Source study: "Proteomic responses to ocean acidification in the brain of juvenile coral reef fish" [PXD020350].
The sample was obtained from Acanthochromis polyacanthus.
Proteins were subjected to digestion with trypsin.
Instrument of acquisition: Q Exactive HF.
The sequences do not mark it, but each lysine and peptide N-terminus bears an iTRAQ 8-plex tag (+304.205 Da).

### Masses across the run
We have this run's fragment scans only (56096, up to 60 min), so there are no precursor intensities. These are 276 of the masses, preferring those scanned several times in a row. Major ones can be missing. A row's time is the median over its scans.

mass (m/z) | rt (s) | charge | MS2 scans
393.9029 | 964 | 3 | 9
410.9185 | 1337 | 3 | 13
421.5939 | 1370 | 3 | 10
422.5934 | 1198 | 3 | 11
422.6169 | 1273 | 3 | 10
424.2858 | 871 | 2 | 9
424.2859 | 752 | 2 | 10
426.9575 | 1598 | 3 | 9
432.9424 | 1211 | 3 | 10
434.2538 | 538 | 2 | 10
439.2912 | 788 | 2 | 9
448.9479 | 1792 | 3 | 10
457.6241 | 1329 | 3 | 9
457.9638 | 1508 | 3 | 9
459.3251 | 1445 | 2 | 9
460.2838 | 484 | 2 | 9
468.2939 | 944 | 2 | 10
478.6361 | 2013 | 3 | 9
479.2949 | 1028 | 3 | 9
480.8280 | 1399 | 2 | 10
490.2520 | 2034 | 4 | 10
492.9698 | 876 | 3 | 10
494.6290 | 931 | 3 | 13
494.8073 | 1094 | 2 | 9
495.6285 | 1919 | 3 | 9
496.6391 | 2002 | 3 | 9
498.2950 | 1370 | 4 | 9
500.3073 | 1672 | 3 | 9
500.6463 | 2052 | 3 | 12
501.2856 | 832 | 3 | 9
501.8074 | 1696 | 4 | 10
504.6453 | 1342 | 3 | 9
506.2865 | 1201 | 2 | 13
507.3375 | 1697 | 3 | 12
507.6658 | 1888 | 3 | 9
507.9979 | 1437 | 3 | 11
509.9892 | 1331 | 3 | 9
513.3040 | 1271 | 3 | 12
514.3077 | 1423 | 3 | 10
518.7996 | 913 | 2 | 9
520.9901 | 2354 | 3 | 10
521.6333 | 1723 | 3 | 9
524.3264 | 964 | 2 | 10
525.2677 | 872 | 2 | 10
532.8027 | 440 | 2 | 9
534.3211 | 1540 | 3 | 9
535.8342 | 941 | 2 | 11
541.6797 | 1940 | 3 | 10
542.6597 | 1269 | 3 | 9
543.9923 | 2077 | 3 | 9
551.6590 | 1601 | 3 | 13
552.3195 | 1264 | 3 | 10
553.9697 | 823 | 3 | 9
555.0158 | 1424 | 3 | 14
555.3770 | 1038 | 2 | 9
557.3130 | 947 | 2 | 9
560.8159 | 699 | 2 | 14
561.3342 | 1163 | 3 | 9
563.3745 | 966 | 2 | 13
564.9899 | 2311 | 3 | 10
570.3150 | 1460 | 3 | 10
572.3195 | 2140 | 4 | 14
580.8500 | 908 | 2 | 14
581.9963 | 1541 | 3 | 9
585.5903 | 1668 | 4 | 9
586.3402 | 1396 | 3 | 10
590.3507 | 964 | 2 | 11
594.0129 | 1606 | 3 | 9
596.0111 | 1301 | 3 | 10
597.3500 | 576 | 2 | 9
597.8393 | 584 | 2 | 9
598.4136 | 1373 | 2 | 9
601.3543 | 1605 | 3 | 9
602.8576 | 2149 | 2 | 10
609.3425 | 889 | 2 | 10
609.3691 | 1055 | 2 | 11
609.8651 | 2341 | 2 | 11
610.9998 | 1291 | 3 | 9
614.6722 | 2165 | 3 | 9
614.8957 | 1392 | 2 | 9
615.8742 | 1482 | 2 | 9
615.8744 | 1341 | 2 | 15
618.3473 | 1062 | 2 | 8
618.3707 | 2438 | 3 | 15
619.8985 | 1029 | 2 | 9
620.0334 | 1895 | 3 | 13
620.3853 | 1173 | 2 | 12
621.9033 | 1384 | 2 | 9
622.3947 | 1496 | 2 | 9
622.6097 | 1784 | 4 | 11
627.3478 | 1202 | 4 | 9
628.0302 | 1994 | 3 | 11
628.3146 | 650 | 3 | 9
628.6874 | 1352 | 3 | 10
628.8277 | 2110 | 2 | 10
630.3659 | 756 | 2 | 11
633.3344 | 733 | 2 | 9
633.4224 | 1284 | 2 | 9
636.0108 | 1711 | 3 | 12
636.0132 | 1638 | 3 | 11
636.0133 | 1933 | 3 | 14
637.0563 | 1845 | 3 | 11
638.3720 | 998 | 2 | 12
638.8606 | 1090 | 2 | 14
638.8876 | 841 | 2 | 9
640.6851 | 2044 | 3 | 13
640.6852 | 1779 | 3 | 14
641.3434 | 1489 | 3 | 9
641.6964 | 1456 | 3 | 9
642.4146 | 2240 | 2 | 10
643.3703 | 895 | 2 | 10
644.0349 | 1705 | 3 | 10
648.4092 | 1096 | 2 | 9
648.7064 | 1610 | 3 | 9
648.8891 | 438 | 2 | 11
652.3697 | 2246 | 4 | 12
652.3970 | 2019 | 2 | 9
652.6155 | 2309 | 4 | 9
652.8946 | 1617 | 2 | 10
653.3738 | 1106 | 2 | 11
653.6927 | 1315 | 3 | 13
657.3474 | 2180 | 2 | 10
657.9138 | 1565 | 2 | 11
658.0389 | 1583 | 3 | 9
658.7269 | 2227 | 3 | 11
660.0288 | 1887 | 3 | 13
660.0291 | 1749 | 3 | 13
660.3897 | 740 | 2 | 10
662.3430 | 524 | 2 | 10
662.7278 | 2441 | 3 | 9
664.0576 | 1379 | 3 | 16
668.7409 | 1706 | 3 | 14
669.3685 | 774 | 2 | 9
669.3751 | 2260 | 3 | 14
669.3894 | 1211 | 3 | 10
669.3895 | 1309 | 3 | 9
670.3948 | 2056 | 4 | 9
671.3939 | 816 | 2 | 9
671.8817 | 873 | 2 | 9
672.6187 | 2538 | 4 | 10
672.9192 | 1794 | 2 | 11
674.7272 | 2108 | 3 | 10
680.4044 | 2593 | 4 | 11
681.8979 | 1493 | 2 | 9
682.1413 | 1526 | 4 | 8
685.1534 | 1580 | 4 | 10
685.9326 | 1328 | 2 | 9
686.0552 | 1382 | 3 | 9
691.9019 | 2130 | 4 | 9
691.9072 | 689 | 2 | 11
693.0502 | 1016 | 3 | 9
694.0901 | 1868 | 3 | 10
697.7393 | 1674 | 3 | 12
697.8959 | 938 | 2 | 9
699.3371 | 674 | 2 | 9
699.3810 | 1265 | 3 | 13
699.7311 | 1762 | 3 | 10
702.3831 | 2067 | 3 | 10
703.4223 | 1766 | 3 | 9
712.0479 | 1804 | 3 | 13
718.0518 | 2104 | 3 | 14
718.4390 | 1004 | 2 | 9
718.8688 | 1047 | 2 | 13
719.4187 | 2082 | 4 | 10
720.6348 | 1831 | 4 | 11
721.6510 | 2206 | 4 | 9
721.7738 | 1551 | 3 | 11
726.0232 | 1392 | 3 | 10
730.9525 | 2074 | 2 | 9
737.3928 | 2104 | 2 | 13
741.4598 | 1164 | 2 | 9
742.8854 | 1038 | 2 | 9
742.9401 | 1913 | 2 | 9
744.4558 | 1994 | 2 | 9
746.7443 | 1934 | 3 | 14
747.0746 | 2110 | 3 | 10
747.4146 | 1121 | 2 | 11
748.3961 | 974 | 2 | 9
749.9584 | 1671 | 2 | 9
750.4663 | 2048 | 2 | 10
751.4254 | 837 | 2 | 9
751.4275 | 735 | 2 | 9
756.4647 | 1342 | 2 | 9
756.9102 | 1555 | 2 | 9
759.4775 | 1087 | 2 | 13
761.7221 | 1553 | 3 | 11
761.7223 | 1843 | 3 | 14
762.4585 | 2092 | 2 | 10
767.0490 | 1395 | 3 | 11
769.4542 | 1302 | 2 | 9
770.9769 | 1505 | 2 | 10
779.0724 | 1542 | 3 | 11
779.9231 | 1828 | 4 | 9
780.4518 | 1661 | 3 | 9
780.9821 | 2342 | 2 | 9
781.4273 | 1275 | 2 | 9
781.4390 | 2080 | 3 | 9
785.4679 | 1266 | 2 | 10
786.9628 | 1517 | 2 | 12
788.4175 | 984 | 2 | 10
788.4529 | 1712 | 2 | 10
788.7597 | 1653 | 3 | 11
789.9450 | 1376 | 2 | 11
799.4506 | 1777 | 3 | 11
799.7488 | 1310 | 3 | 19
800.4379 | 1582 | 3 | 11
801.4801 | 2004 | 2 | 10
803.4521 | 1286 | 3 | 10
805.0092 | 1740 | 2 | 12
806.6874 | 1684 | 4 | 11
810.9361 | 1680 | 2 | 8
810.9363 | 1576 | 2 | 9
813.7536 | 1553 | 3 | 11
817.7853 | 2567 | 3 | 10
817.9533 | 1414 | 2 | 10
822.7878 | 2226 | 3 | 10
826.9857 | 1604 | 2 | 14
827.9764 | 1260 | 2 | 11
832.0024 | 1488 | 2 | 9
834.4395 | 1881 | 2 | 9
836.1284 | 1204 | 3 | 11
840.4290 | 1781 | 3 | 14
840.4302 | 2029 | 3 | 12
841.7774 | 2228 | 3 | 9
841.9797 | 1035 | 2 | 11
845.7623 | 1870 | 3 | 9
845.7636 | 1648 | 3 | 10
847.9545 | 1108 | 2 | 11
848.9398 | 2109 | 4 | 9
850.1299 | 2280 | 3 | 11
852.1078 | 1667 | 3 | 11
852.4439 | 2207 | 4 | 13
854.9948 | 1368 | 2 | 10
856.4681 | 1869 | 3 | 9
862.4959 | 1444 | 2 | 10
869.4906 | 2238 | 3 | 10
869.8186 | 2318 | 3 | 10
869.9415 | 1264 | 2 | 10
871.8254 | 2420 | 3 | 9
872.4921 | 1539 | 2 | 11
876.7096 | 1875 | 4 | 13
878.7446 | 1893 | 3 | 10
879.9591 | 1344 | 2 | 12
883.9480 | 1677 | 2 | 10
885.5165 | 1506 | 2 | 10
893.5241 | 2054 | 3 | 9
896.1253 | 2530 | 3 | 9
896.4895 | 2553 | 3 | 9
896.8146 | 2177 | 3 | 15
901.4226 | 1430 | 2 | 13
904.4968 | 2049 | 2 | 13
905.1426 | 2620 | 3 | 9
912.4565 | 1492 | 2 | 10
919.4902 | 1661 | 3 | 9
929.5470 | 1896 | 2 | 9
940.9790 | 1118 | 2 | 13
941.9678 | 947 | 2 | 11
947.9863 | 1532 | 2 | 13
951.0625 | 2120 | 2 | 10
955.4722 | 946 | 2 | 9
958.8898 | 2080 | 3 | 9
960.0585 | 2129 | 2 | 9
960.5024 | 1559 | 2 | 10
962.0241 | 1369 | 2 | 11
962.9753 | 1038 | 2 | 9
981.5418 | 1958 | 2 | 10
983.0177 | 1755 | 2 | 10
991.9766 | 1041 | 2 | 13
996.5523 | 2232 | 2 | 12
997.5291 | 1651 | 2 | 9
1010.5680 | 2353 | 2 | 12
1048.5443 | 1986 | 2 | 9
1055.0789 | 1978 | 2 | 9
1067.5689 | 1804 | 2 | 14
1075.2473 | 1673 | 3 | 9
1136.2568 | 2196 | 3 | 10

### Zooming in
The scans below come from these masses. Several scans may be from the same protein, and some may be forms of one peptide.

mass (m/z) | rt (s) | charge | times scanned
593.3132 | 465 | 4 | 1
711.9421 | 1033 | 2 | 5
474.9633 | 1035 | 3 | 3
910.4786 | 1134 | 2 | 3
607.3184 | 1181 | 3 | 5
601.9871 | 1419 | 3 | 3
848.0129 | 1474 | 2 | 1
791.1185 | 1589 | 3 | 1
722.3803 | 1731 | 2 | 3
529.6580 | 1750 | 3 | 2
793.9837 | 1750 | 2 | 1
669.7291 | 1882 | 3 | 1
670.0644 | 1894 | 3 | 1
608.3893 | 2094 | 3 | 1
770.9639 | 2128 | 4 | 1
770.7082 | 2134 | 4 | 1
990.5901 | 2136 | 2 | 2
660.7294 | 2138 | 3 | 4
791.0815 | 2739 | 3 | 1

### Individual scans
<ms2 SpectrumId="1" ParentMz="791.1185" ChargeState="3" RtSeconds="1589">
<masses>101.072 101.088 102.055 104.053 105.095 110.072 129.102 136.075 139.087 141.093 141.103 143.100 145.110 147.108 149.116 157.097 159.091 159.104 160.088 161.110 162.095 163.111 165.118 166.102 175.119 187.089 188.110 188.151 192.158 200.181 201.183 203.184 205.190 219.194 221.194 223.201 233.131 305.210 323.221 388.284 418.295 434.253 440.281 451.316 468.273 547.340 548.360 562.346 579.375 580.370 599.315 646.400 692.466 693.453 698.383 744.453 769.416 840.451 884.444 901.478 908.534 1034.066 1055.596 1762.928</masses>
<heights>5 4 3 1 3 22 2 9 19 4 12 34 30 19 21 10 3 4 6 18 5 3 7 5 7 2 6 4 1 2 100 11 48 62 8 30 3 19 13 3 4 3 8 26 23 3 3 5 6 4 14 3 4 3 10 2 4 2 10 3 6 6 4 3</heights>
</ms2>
Peptide matches:
1) YMVADKFSELQK	confident, 99%
Protein: Protein phosphatase 2, regulatory subunit A, beta a (A0A3Q1FN29)
Interpreted peaks: y1 at 451.316, b1 at 468.273, cleaved tag at 305.210, b2 at 599.315, b5 at 884.444, b3 at 698.383, immonium Y at 136.075, a1 at 440.281, y2 at 579.375, y5 at 908.534, y2-NH3 at 562.346, immonium Q at 101.072, y6 at 1055.596, b4 at 769.416, immonium E at 102.055, b9²⁺ at 840.451, y7²⁺ at 744.453, immonium M at 104.053

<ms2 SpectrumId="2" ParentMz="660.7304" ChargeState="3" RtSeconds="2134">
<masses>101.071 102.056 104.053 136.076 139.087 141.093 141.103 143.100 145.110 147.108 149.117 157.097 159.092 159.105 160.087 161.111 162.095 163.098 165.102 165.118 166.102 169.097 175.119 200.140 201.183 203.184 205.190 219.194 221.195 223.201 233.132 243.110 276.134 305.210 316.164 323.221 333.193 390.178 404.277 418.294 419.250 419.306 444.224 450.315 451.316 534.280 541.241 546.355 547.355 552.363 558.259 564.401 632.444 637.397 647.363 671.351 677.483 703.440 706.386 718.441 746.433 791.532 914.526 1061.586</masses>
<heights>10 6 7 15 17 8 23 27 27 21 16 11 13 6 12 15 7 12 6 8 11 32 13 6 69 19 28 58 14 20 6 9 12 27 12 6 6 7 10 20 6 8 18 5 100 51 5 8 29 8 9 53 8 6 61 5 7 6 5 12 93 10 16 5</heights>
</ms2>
Peptide matches:
1) NDLVPAFQNLLK	confident, 99%
Protein: Protein phosphatase 2, regulatory subunit A, beta a (A0A3Q1FN29)
Interpreted peaks: y1 at 451.316, b4 at 746.433, b3 at 647.363, y2 at 564.401, b2 at 534.280, cleaved tag at 305.210, internal PAFQ at 444.224, b6 at 914.526, a4 at 718.441, internal PAF at 316.164, y4 at 791.532, immonium Q at 101.071, y3 at 677.483, internal FQN at 390.178, b1 at 419.250, b7 at 1061.586, internal PAFQNL at 671.351

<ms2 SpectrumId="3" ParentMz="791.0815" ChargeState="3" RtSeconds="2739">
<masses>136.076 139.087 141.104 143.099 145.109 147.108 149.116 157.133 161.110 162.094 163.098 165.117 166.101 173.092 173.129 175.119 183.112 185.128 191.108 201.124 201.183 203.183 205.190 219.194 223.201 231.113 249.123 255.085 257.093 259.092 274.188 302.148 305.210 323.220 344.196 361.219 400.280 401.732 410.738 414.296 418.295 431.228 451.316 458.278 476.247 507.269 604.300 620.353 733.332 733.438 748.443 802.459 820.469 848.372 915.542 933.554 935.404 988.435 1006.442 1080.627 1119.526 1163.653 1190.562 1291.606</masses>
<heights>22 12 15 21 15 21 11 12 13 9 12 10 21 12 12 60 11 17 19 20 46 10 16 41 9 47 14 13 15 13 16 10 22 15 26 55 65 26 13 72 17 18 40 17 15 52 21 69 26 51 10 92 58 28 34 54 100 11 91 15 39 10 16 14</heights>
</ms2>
Peptide matches:
1) SDIISLFTALASDEQDSVR	confident, 99%
Protein: Protein phosphatase 2, regulatory subunit A, beta a (A0A3Q1FN29)
Interpreted peaks: y8 at 935.404, b5-H2O at 802.459, y9 at 1006.442, b3 at 620.353, y1 at 175.119, b5 at 820.469, y3 at 361.219, b6 at 933.554, b2 at 507.269, b4 at 733.438, internal FT-H2O at 231.113, y10 at 1119.526, b6-H2O at 915.542, y7 at 848.372, y3-NH3 at 344.196, cleaved tag at 305.210, y5 at 604.300, internal IS at 201.124, internal AL at 185.128, y11 at 1190.562, y2 at 274.188, b7 at 1080.627, y4 at 476.247, internal FT at 249.123, y12 at 1291.606, internal AL-CO at 157.133, internal TA at 173.092, internal IS-CO at 173.129, internal IS-H2O at 183.112, y9-H2O at 988.435, b8-H2O at 1163.653

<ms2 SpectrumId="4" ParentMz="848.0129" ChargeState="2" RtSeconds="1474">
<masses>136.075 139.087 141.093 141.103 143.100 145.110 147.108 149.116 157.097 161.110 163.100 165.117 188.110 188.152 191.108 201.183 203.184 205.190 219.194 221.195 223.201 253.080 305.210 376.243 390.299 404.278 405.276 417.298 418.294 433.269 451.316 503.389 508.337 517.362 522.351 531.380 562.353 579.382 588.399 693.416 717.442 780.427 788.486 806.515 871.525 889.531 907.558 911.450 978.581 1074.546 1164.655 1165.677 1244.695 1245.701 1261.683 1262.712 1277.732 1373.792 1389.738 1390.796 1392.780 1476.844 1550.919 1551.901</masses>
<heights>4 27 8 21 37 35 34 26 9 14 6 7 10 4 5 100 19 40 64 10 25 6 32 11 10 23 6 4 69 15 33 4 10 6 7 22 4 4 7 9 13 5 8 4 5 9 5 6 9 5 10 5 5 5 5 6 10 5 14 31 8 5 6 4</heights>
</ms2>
Peptide matches:
1) LLGEATLNQK	confident, 99%
Protein: Transglutaminase 2, C polypeptide A (A0A3Q1GEN5)
Interpreted peaks: b1 at 418.294, y1 at 451.316, cleaved tag at 305.210, b2 at 531.380, b4 at 717.442, y8 at 1164.655, y9 at 1277.732, a1 at 390.299, y3 at 693.416, y6 at 978.581, b6 at 889.531, b5 at 788.486, b3 at 588.399, b9 iso1 at 1245.701, b6-H2O at 871.525, b9 at 1244.695, y5 at 907.558, y4 at 806.515, y2-NH3 at 562.353, y2 at 579.382, a2 at 503.389

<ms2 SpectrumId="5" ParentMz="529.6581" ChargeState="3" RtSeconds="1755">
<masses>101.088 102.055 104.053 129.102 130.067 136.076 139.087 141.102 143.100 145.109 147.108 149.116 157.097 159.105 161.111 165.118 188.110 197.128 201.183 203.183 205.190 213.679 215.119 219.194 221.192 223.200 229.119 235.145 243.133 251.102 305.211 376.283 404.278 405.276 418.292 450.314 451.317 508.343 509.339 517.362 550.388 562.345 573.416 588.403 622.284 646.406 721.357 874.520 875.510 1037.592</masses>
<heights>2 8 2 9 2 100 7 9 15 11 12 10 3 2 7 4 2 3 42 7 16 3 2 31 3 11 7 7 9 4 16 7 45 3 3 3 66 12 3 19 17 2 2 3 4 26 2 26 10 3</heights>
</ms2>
Peptide matches:
1) VLELDYVK	confident, 99%
Protein: Protein phosphatase 2, regulatory subunit A, beta a (A0A3Q1FN29)
Interpreted peaks: immonium Y at 136.076, y1 at 451.317, b1 at 404.278, b3 at 646.406, b5 at 874.520, b2 at 517.362, y2 at 550.388, cleaved tag at 305.211, internal LE at 243.133, immonium E at 102.055, internal LD at 229.119, a1 at 376.283, b6 at 1037.592

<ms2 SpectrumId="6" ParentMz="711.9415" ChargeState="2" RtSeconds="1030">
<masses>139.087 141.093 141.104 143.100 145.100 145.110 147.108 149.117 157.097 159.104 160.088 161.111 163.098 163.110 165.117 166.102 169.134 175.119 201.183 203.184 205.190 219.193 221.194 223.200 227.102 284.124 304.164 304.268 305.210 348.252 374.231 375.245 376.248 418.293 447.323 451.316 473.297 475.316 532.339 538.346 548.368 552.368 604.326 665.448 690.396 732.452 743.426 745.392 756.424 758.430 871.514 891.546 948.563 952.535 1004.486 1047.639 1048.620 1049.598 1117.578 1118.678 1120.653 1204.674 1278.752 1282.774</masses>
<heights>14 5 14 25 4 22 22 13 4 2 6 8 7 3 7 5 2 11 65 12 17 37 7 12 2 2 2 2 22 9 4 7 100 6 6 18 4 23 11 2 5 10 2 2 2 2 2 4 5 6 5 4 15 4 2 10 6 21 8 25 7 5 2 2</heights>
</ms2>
Peptide matches:
1) AVGPEITK	confident, 99%
Protein: Protein phosphatase 2, regulatory subunit A, beta a (A0A3Q1FN29)
Interpreted peaks: b1 at 376.248, b2 at 475.316, cleaved tag at 305.210, y1 at 451.316, y6 at 948.563, b3 at 532.339, y7 at 1047.639, y2 at 552.368, a1 at 348.252, b5 at 758.430, a2 at 447.323, b6 at 871.514, y5 at 891.546, y3 at 665.448, internal GPE at 284.124

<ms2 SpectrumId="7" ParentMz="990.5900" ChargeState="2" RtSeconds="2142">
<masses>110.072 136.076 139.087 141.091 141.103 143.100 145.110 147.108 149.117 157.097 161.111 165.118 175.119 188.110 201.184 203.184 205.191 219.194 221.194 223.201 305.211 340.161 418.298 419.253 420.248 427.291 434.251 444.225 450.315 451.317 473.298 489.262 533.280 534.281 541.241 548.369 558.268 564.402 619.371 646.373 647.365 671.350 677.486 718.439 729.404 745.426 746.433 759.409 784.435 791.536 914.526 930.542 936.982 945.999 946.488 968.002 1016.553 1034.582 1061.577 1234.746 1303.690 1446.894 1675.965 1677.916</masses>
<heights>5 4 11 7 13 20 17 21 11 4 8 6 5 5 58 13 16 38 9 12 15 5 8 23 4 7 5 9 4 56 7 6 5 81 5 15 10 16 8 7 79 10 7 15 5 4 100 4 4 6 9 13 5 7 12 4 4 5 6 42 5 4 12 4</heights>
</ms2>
The same neutral mass as scan 2, in a different charge state and at about the same time. Shared peaks include that scan's b1, b2, b3, b4, b6, y1, y2 and y3.
Peptide matches:
1) NDLVPAFQNLLK	confident, 99%
Protein: Protein phosphatase 2, regulatory subunit A, beta a (A0A3Q1FN29)
Interpreted peaks: b4 at 746.433, b2 at 534.281, b3 at 647.365, y1 at 451.317, y8 at 1234.746, b1 at 419.253, y2 at 564.402, a4 at 718.439, cleaved tag at 305.211, internal PAFQNL at 671.350, internal PAFQN at 558.268, internal PAFQ at 444.225, b6 at 914.526, a3 at 619.371, y3 at 677.486, b9 at 1303.690, b4-NH3 at 729.404, y10 at 1446.894

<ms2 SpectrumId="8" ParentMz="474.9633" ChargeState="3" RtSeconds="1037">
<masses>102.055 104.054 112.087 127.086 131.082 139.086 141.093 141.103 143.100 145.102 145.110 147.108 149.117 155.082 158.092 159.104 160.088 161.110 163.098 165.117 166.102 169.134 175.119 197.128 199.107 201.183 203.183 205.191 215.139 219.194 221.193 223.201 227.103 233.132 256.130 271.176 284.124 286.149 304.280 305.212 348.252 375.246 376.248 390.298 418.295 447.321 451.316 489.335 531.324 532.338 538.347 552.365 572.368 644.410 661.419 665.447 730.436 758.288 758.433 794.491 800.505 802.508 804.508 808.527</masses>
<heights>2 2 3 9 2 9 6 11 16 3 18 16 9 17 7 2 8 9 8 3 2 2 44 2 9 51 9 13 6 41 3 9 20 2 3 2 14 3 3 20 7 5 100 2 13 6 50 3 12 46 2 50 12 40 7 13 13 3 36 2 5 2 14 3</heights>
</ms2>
The same neutral mass as scan 6, in a different charge state and at about the same time. Recurring here: that scan's b1, b3, b5, y1, y2 and y3.
Peptide matches:
1) AVGPEITK	confident, 99%
Protein: Protein phosphatase 2, regulatory subunit A, beta a (A0A3Q1FN29)
Interpreted peaks: b1 at 376.248, y2 at 552.365, y1 at 451.316, b3 at 532.338, b5 at 758.433, cleaved tag at 305.212, internal GPE at 284.124, y3 at 665.447, a5 at 730.436, a1 at 348.252, a2 at 447.321, y4 at 794.491, immonium E at 102.055

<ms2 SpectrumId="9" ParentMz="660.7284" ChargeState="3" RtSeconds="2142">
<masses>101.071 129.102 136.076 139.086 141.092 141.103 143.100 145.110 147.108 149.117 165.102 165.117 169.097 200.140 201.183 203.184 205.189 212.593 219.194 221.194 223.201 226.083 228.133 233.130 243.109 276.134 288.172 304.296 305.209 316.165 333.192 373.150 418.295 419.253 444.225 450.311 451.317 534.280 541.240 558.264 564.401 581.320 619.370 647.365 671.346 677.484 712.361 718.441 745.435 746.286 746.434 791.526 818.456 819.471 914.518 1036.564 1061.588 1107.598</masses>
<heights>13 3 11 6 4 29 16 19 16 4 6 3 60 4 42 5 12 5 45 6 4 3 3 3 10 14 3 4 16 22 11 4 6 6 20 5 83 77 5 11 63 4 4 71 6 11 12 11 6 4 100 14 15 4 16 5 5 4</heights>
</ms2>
The same neutral mass as scan 7, in a different charge state and at about the same time. Recurring here: that scan's b1, b2, b3, b4, b6, y1, y2 and y3.
Peptide matches:
1) NDLVPAFQNLLK	confident, 99%
Protein: Protein phosphatase 2, regulatory subunit A, beta a (A0A3Q1FN29)
Interpreted peaks: b4 at 746.434, y1 at 451.317, b2 at 534.280, b3 at 647.365, y2 at 564.401, internal PA at 169.097, internal PA-CO at 141.103, internal PAF at 316.165, internal PAFQ at 444.225, cleaved tag at 305.209, b6 at 914.518, internal FQ at 276.134, y4 at 791.526, immonium Q at 101.071, internal PAFQN at 558.264, y3 at 677.484, a4 at 718.441, internal QN at 243.109, b1 at 419.253, internal PAFQNL at 671.346, b7 at 1061.588, internal NL-CO at 200.140, a3 at 619.370, internal NL at 228.133

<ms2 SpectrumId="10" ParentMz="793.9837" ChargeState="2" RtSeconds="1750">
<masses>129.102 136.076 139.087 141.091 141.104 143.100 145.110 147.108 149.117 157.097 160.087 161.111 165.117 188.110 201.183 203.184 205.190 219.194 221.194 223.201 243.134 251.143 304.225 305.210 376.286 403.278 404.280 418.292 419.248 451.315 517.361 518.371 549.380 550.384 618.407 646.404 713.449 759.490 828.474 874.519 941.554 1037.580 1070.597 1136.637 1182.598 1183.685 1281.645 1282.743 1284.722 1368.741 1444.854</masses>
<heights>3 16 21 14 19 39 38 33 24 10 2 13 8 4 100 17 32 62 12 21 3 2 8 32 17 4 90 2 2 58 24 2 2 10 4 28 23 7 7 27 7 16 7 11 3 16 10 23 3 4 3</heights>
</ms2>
The same neutral mass as scan 5, in a different charge state and at about the same time. Shared peaks include scan 5's b1, b2, b3, b5, b6, y1 and y2.
Peptide matches:
1) VLELDYVK	confident, 99%
Protein: Protein phosphatase 2, regulatory subunit A, beta a (A0A3Q1FN29)
Interpreted peaks: b1 at 404.280, y1 at 451.315, cleaved tag at 305.210, b3 at 646.404, b5 at 874.519, b2 at 517.361, y3 at 713.449, a1 at 376.286, y7 at 1183.685, immonium Y at 136.076, b6 at 1037.580, b7 at 1136.637, y2 at 550.384, y4 at 828.474, y5 at 941.554, y6 at 1070.597, b4 at 759.490, a3 at 618.407

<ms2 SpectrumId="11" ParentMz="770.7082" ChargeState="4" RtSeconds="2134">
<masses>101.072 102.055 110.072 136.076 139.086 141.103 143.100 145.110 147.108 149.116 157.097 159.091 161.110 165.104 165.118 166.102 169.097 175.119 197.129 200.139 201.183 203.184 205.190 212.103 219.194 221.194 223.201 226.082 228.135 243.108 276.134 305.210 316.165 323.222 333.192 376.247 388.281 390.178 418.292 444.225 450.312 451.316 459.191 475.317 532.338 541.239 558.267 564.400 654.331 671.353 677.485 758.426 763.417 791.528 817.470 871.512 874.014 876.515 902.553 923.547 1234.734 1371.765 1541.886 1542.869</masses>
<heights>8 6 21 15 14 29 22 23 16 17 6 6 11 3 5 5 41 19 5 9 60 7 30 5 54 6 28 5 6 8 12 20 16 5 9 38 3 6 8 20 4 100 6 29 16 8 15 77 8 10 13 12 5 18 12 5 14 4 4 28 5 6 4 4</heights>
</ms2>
Against scan 2, this peptide measures about 1099.63 Da heavier. Recurring here: scan 2's y1, y2, y3 and y4.
Peptide matches:
1) AVGPEITKNDLVPAFQNLLK	confident, 99%
Protein: Protein phosphatase 2, regulatory subunit A, beta a (A0A3Q1FN29)
Interpreted peaks: y1 at 451.316, y2 at 564.400, b1 at 376.247, b2 at 475.317, b12²⁺ at 923.547, cleaved tag at 305.210, internal PAFQ at 444.225, y4 at 791.528, b3 at 532.338, internal PAF at 316.165, internal PAFQN at 558.267, b11²⁺ at 874.014, y3 at 677.485, b5 at 758.426, b10²⁺ at 817.470, internal PAFQNL at 671.353, immonium Q at 101.072, internal FQN at 390.178, immonium E at 102.055, y8 at 1234.734, b6 at 871.512, y5-NH3 at 902.553

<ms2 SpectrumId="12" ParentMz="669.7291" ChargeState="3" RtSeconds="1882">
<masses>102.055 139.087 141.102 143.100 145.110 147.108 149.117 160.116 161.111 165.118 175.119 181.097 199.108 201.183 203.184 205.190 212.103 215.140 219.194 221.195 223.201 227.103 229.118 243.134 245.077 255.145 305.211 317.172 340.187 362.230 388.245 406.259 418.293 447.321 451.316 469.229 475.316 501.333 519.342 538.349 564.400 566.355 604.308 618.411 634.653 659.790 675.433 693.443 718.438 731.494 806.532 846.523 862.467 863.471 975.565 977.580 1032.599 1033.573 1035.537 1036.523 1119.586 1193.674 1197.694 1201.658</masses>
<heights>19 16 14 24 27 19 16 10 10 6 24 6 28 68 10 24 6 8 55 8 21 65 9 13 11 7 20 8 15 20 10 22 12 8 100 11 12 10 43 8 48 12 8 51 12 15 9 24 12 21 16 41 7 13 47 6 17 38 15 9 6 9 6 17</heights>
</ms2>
Peptide matches:
1) TIVLDEPELEIK	confident, 99%
Protein: Transglutaminase 2, C polypeptide A (A0A3Q1GEN5)
Interpreted peaks: y1 at 451.316, b3 at 618.411, y2 at 564.400, b6 at 975.565, b2 at 519.342, b5 at 846.523, y3 at 693.443, b1 at 406.259, b4 at 731.494, cleaved tag at 305.211, immonium E at 102.055, b8 at 1201.658, y4 at 806.532, internal PEL at 340.187, internal EPEL at 469.229, b2-H2O at 501.333, y3-H2O at 675.433

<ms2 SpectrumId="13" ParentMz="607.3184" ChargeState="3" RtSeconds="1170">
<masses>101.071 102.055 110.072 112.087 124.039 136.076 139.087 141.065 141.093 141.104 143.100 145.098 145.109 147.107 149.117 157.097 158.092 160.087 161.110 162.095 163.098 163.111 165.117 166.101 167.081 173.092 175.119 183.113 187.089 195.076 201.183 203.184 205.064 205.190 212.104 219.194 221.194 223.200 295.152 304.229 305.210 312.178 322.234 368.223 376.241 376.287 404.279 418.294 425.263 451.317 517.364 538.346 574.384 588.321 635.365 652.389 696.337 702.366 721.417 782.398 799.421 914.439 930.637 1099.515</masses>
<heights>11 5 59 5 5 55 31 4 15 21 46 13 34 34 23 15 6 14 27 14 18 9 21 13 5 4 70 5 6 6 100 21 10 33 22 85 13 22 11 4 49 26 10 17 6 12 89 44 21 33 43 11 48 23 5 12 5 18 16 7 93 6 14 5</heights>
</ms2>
Peptide matches:
1) VLGM[+15.9949]ANDPNYLHR	confident, 99%
Protein: Protein phosphatase 2, regulatory subunit A, beta a (A0A3Q1FN29)
Interpreted peaks: y6 at 799.421, b1 at 404.279, y1 at 175.119, immonium H at 110.072, immonium Y at 136.076, cleaved tag at 305.210, b3 at 574.384, b2 at 517.364, y2 at 312.178, y4 at 588.321, y3 at 425.263, y5 at 702.366, b4 at 721.417, a1 at 376.287, y2-NH3 at 295.152, y6-NH3 at 782.398, y1-NH3 at 158.092, y7 at 914.439, y9 at 1099.515, immonium R-NH3 at 112.087

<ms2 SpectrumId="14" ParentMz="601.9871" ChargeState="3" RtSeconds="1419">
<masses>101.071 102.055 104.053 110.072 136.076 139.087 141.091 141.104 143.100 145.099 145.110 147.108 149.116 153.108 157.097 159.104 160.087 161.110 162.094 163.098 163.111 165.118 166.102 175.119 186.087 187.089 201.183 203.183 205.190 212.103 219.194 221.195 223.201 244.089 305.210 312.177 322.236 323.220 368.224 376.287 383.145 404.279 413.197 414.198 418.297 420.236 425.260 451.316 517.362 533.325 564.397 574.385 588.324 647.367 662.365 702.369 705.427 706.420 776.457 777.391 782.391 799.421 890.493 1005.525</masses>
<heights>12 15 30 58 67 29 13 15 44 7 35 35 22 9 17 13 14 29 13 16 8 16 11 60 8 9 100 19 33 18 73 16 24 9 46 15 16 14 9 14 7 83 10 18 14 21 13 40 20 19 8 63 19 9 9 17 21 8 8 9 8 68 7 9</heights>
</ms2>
Relative to scan 13, the neutral mass is about 15.99 Da lighter. Shared peaks include scan 13's b2, b3, y1, y2, y3, y4, y5 and y6. Moved by the same mass: scan 13's b4 to 705.427.
Peptide matches:
1) VLGMANDPNYLHR	confident, 99%
Protein: Protein phosphatase 2, regulatory subunit A, beta a (A0A3Q1FN29)
Interpreted peaks: b1 at 404.279, y6 at 799.421, immonium Y at 136.076, b3 at 574.385, y1 at 175.119, immonium H at 110.072, cleaved tag at 305.210, immonium M at 104.053, b4 at 705.427, b2 at 517.362, y4 at 588.324, y5 at 702.369, y2 at 312.177, a1 at 376.287, y3 at 425.260, b7 at 1005.525, b5 at 776.457, y6-NH3 at 782.391, b6 at 890.493

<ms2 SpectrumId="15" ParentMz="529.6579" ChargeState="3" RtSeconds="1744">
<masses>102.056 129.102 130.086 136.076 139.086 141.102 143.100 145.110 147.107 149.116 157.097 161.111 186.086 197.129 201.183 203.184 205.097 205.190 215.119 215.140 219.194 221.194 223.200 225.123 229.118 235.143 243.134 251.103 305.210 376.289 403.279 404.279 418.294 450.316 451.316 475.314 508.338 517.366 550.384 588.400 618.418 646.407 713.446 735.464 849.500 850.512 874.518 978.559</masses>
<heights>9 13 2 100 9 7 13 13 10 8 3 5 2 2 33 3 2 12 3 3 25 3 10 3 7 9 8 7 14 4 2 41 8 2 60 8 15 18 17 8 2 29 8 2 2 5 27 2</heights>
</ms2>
Same precursor as scan 5 and at about the same time. The peaks in common include that scan's b1, b2, b3, b5, y1 and y2.
Peptide matches:
1) VLELDYVK	confident, 99%
Protein: Protein phosphatase 2, regulatory subunit A, beta a (A0A3Q1FN29)
Interpreted peaks: immonium Y at 136.076, y1 at 451.316, b1 at 404.279, b3 at 646.407, b5 at 874.518, b2 at 517.366, y2 at 550.384, cleaved tag at 305.210, immonium E at 102.056, y3 at 713.446, internal LE at 243.134, internal LD at 229.118, a1 at 376.289, internal LE-CO at 215.140, internal LE-H2O at 225.123

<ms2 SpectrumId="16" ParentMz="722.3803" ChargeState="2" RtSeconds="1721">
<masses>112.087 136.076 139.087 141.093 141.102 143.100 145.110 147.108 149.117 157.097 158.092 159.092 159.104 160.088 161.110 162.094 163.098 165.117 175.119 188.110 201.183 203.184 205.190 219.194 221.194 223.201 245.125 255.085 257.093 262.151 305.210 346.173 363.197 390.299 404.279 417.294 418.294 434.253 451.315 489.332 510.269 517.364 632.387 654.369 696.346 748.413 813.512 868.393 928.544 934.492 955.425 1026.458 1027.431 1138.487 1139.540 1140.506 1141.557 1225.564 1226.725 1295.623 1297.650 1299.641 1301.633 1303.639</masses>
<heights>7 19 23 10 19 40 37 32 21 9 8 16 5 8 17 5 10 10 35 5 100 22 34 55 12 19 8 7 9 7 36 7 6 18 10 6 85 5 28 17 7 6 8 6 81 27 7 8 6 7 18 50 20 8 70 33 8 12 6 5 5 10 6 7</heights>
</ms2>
Peptide matches:
1) LASGDWFTSR	confident, 99%
Protein: Protein phosphatase 2, regulatory subunit A, beta a (A0A3Q1FN29)
Interpreted peaks: b1 at 418.294, y5 at 696.346, y9 at 1026.458, cleaved tag at 305.210, y1 at 175.119, b5 at 748.413, y8 at 955.425, a1 at 390.299, b2 at 489.332, immonium W at 159.092, y2-NH3 at 245.125, y7 at 868.393, y1-NH3 at 158.092, y3-NH3 at 346.173, b6 at 934.492, y4 at 510.269, y2 at 262.151, immonium R-NH3 at 112.087, y3 at 363.197

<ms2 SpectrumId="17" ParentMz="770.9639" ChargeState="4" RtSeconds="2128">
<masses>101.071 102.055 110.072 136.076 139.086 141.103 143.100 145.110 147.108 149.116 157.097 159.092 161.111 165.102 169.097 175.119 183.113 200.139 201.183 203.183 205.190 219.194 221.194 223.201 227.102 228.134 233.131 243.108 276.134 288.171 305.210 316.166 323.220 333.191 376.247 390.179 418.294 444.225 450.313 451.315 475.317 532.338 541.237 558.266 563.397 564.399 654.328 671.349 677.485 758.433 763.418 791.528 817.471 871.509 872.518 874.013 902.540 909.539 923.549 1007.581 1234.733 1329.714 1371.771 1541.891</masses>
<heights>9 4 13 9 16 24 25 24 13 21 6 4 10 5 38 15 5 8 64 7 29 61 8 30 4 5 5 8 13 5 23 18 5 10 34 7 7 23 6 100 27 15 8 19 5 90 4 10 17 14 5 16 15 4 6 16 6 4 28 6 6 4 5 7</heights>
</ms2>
Peptide matches:
1) AVGPEITKNDLVPAFQNLLK at M+1	confident, 99%
Protein: Protein phosphatase 2, regulatory subunit A, beta a (A0A3Q1FN29)
Interpreted peaks: y1 at 451.315, y2 at 564.399, b1 at 376.247, b12²⁺ at 923.549, b2 at 475.317, cleaved tag at 305.210, internal PAFQ at 444.225, internal PAFQN at 558.266, internal PAF at 316.166, y3 at 677.485, y4 at 791.528, b11²⁺ at 874.013, b10²⁺ at 817.471, b3 at 532.338, b5 at 758.433, internal PAFQNL at 671.349, immonium Q at 101.071, internal FQN at 390.179, b14²⁺ at 1007.581, y8 at 1234.733, b6 iso1 at 872.518, internal TKND at 763.418, b6 at 871.509, immonium E at 102.055

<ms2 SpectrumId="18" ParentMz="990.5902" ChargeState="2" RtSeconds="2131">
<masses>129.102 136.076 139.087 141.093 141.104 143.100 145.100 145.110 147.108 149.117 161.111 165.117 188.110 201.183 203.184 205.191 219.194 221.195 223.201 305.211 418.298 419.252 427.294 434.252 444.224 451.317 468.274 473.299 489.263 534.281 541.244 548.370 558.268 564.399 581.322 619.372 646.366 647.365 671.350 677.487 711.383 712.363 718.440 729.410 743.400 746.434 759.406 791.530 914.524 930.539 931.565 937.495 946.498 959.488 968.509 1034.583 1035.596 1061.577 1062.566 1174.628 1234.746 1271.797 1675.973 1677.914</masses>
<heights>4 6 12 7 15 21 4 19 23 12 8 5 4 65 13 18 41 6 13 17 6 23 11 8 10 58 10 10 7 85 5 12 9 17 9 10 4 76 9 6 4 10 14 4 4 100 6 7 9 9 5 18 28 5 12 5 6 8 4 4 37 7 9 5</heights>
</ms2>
Same precursor as scan 7 and at about the same time. Recurring here: scan 7's b2, b3, b4, b6, y1, y2, y3 and y8.
Peptide matches:
1) NDLVPAFQNLLK	confident, 99%
Protein: Protein phosphatase 2, regulatory subunit A, beta a (A0A3Q1FN29)
Interpreted peaks: b4 at 746.434, b2 at 534.281, b3 at 647.365, y1 at 451.317, y8 at 1234.746, b1 at 419.252, y2 at 564.399, cleaved tag at 305.211, a4 at 718.440, internal PAFQ at 444.224, a3 at 619.372, b6 at 914.524, internal PAFQN at 558.268, internal PAFQNL at 671.350, b7 at 1061.577, y4 at 791.530, y3 at 677.487, b4-NH3 at 729.410

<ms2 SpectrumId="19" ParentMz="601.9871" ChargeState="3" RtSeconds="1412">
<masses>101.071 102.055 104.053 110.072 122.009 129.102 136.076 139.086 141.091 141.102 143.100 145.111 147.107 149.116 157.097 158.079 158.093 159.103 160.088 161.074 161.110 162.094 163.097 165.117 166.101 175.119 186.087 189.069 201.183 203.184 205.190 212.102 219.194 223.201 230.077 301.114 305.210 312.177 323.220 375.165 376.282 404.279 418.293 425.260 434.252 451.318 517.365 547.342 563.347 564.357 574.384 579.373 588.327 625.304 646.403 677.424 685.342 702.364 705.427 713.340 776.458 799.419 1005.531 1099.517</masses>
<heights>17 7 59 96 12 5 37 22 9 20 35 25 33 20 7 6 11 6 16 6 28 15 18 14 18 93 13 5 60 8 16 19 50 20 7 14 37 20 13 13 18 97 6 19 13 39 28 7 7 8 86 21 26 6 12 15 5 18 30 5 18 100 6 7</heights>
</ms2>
Same precursor as scan 14 and at about the same time. Shared peaks include scan 14's b5, b7, y1, y2, y3, y4, y5 and y6.
Peptide matches:
1) VLGMANDPNYLHR	confident, 99%
Protein: Protein phosphatase 2, regulatory subunit A, beta a (A0A3Q1FN29)
Interpreted peaks: y6 at 799.419, b1 at 404.279, immonium H at 110.072, y1 at 175.119, b3 at 574.384, immonium M at 104.053, immonium Y at 136.076, cleaved tag at 305.210, b4 at 705.427, b2 at 517.365, y4 at 588.327, y2 at 312.177, internal PN at 212.102, y3 at 425.260, y5 at 702.364, b5 at 776.458, a1 at 376.282, internal AND at 301.114, internal AN at 186.087, internal PNY at 375.165, y1-NH3 at 158.093, y9 at 1099.517, internal ND at 230.077, internal PNYLH at 625.304, b7 at 1005.531, internal GM-CO at 161.074, internal GM at 189.069, y5-NH3 at 685.342

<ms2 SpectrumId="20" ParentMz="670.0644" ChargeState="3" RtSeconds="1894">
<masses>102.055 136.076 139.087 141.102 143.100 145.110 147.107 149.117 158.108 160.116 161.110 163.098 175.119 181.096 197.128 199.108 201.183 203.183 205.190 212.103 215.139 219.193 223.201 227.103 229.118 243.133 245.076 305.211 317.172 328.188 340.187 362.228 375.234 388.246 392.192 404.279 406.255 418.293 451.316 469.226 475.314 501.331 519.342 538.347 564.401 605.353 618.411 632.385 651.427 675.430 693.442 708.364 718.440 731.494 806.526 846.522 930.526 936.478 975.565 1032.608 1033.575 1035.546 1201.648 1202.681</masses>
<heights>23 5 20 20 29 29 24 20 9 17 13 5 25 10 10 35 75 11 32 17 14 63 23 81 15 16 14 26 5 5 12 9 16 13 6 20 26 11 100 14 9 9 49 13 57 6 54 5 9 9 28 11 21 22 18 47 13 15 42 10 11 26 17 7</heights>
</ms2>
Peptide matches:
1) TIVLDEPELEIK at M+1	confident, 99%
Protein: Transglutaminase 2, C polypeptide A (A0A3Q1GEN5)
Interpreted peaks: y1 at 451.316, y2 at 564.401, b3 at 618.411, b2 at 519.342, b5 at 846.522, b6 at 975.565, y3 at 693.442, cleaved tag at 305.211, b1 at 406.255, immonium E at 102.055, b4 at 731.494, y4 at 806.526, b8 at 1201.648, internal EPEL at 469.226, internal PEL at 340.187, b2-H2O at 501.331, y3-H2O at 675.430, internal VLD at 328.188

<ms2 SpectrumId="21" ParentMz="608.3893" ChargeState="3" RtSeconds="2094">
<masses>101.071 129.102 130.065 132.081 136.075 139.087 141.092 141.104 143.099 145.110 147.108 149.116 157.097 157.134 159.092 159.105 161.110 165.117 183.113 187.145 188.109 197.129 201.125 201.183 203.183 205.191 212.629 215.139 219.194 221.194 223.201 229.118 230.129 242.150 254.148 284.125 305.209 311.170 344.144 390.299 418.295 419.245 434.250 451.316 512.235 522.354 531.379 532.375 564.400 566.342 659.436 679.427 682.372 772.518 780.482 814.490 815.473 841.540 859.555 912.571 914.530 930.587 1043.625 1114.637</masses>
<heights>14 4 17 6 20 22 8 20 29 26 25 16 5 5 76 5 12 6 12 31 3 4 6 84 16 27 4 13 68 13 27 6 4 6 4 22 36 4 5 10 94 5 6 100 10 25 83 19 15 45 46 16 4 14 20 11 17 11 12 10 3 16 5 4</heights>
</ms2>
Peptide matches:
1) LIQLSAITIDK	confident, 99%
Protein: Transglutaminase 2, C polypeptide A (A0A3Q1GEN5)
Interpreted peaks: y1 at 451.316, b1 at 418.295, b2 at 531.379, b3 at 659.436, y2 at 566.342, cleaved tag at 305.209, y3 at 679.427, b6 at 930.587, b4 at 772.518, immonium Q at 101.071, b5 at 859.555, b5-H2O at 841.540, b6-H2O at 912.571, a1 at 390.299

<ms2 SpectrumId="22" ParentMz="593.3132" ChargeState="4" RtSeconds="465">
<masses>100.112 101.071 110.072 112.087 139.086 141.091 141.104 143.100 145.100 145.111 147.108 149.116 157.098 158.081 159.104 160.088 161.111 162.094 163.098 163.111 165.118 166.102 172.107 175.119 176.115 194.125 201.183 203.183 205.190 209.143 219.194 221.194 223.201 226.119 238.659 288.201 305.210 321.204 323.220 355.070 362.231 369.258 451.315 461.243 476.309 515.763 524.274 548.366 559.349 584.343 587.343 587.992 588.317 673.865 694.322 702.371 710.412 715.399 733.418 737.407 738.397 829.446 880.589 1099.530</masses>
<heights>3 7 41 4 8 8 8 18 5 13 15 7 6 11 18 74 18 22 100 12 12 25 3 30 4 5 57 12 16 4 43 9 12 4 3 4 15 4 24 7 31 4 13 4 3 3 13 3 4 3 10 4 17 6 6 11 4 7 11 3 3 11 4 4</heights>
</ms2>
Peptide matches: no confident match

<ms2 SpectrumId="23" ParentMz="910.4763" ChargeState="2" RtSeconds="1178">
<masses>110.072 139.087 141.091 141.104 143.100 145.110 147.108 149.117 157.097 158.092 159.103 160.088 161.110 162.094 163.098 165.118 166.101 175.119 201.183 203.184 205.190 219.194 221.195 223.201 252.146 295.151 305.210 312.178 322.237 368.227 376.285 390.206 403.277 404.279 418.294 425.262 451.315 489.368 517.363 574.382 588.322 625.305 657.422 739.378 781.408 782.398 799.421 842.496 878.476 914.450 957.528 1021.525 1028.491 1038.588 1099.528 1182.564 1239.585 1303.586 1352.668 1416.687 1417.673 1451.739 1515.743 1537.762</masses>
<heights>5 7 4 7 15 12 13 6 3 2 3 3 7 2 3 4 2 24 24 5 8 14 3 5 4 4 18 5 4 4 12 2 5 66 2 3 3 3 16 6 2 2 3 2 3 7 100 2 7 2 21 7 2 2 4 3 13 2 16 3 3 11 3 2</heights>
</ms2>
The same neutral mass as scan 13, at another charge and at about the same time. The peaks in common include scan 13's b3, y1, y2, y3, y4, y6, y7 and y9.
Peptide matches:
1) VLGM[+15.9949]ANDPNYLHR	confident, 99%
Protein: Protein phosphatase 2, regulatory subunit A, beta a (A0A3Q1FN29)
Interpreted peaks: y6 at 799.421, b1 at 404.279, y1 at 175.119, b7-CH4SO at 957.528, cleaved tag at 305.210, y12-CH4SO at 1352.668, b2 at 517.363, y11-CH4SO at 1239.585, a1 at 376.285, b7 at 1021.525, y6-NH3 at 782.398, parent-CH4SO²⁺ at 878.476, b3 at 574.382, y2 at 312.178, immonium H at 110.072, y9 at 1099.528, y2-NH3 at 295.151, y12 at 1416.687, y3 at 425.262, a2 at 489.368, y10-CH4SO at 1182.564, b4-CH4SO at 657.422, internal PNYLH at 625.305, y8 at 1028.491, y11 at 1303.586, y4 at 588.322, y7 at 914.450, y1-NH3 at 158.092

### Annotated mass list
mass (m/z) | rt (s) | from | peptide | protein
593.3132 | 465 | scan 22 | not assigned | -
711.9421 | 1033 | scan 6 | AVGPEITK | Protein phosphatase 2, regulatory subunit A, beta a (A0A3Q1FN29)
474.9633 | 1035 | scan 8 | AVGPEITK | Protein phosphatase 2, regulatory subunit A, beta a (A0A3Q1FN29)
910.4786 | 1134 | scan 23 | VLGM[+15.9949]ANDPNYLHR | Protein phosphatase 2, regulatory subunit A, beta a (A0A3Q1FN29)
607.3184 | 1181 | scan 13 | VLGM[+15.9949]ANDPNYLHR | Protein phosphatase 2, regulatory subunit A, beta a (A0A3Q1FN29)
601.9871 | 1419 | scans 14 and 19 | VLGMANDPNYLHR | Protein phosphatase 2, regulatory subunit A, beta a (A0A3Q1FN29)
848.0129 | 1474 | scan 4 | LLGEATLNQK | Transglutaminase 2, C polypeptide A (A0A3Q1GEN5)
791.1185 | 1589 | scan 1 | YMVADKFSELQK | Protein phosphatase 2, regulatory subunit A, beta a (A0A3Q1FN29)
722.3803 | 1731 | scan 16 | LASGDWFTSR | Protein phosphatase 2, regulatory subunit A, beta a (A0A3Q1FN29)
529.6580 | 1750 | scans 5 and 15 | VLELDYVK | Protein phosphatase 2, regulatory subunit A, beta a (A0A3Q1FN29)
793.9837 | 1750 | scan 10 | VLELDYVK | Protein phosphatase 2, regulatory subunit A, beta a (A0A3Q1FN29)
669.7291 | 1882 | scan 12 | TIVLDEPELEIK | Transglutaminase 2, C polypeptide A (A0A3Q1GEN5)
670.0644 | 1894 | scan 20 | TIVLDEPELEIK at M+1 | Transglutaminase 2, C polypeptide A (A0A3Q1GEN5)
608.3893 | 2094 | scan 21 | LIQLSAITIDK | Transglutaminase 2, C polypeptide A (A0A3Q1GEN5)
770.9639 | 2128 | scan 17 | AVGPEITKNDLVPAFQNLLK at M+1 | Protein phosphatase 2, regulatory subunit A, beta a (A0A3Q1FN29)
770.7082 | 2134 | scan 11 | AVGPEITKNDLVPAFQNLLK | Protein phosphatase 2, regulatory subunit A, beta a (A0A3Q1FN29)
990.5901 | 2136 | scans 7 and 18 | NDLVPAFQNLLK | Protein phosphatase 2, regulatory subunit A, beta a (A0A3Q1FN29)
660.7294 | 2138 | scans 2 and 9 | NDLVPAFQNLLK | Protein phosphatase 2, regulatory subunit A, beta a (A0A3Q1FN29)
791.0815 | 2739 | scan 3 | SDIISLFTALASDEQDSVR | Protein phosphatase 2, regulatory subunit A, beta a (A0A3Q1FN29)

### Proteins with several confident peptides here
- Scans 1, 2, 3, 5, 6, 7, 8, 9, 10, 11, 13, 14, 15, 16, 17, 18, 19 and 23: 8 peptides of Protein phosphatase 2, regulatory subunit A, beta a (A0A3Q1FN29). These scans cover residues 135-144, 195-221, 261-292 and 486-498 of its 589 residues.
- Scans 4, 12, 20 and 21: 3 peptides of Transglutaminase 2, C polypeptide A (A0A3Q1GEN5). These scans cover residues 303-313 and 324-345 of its 432 residues.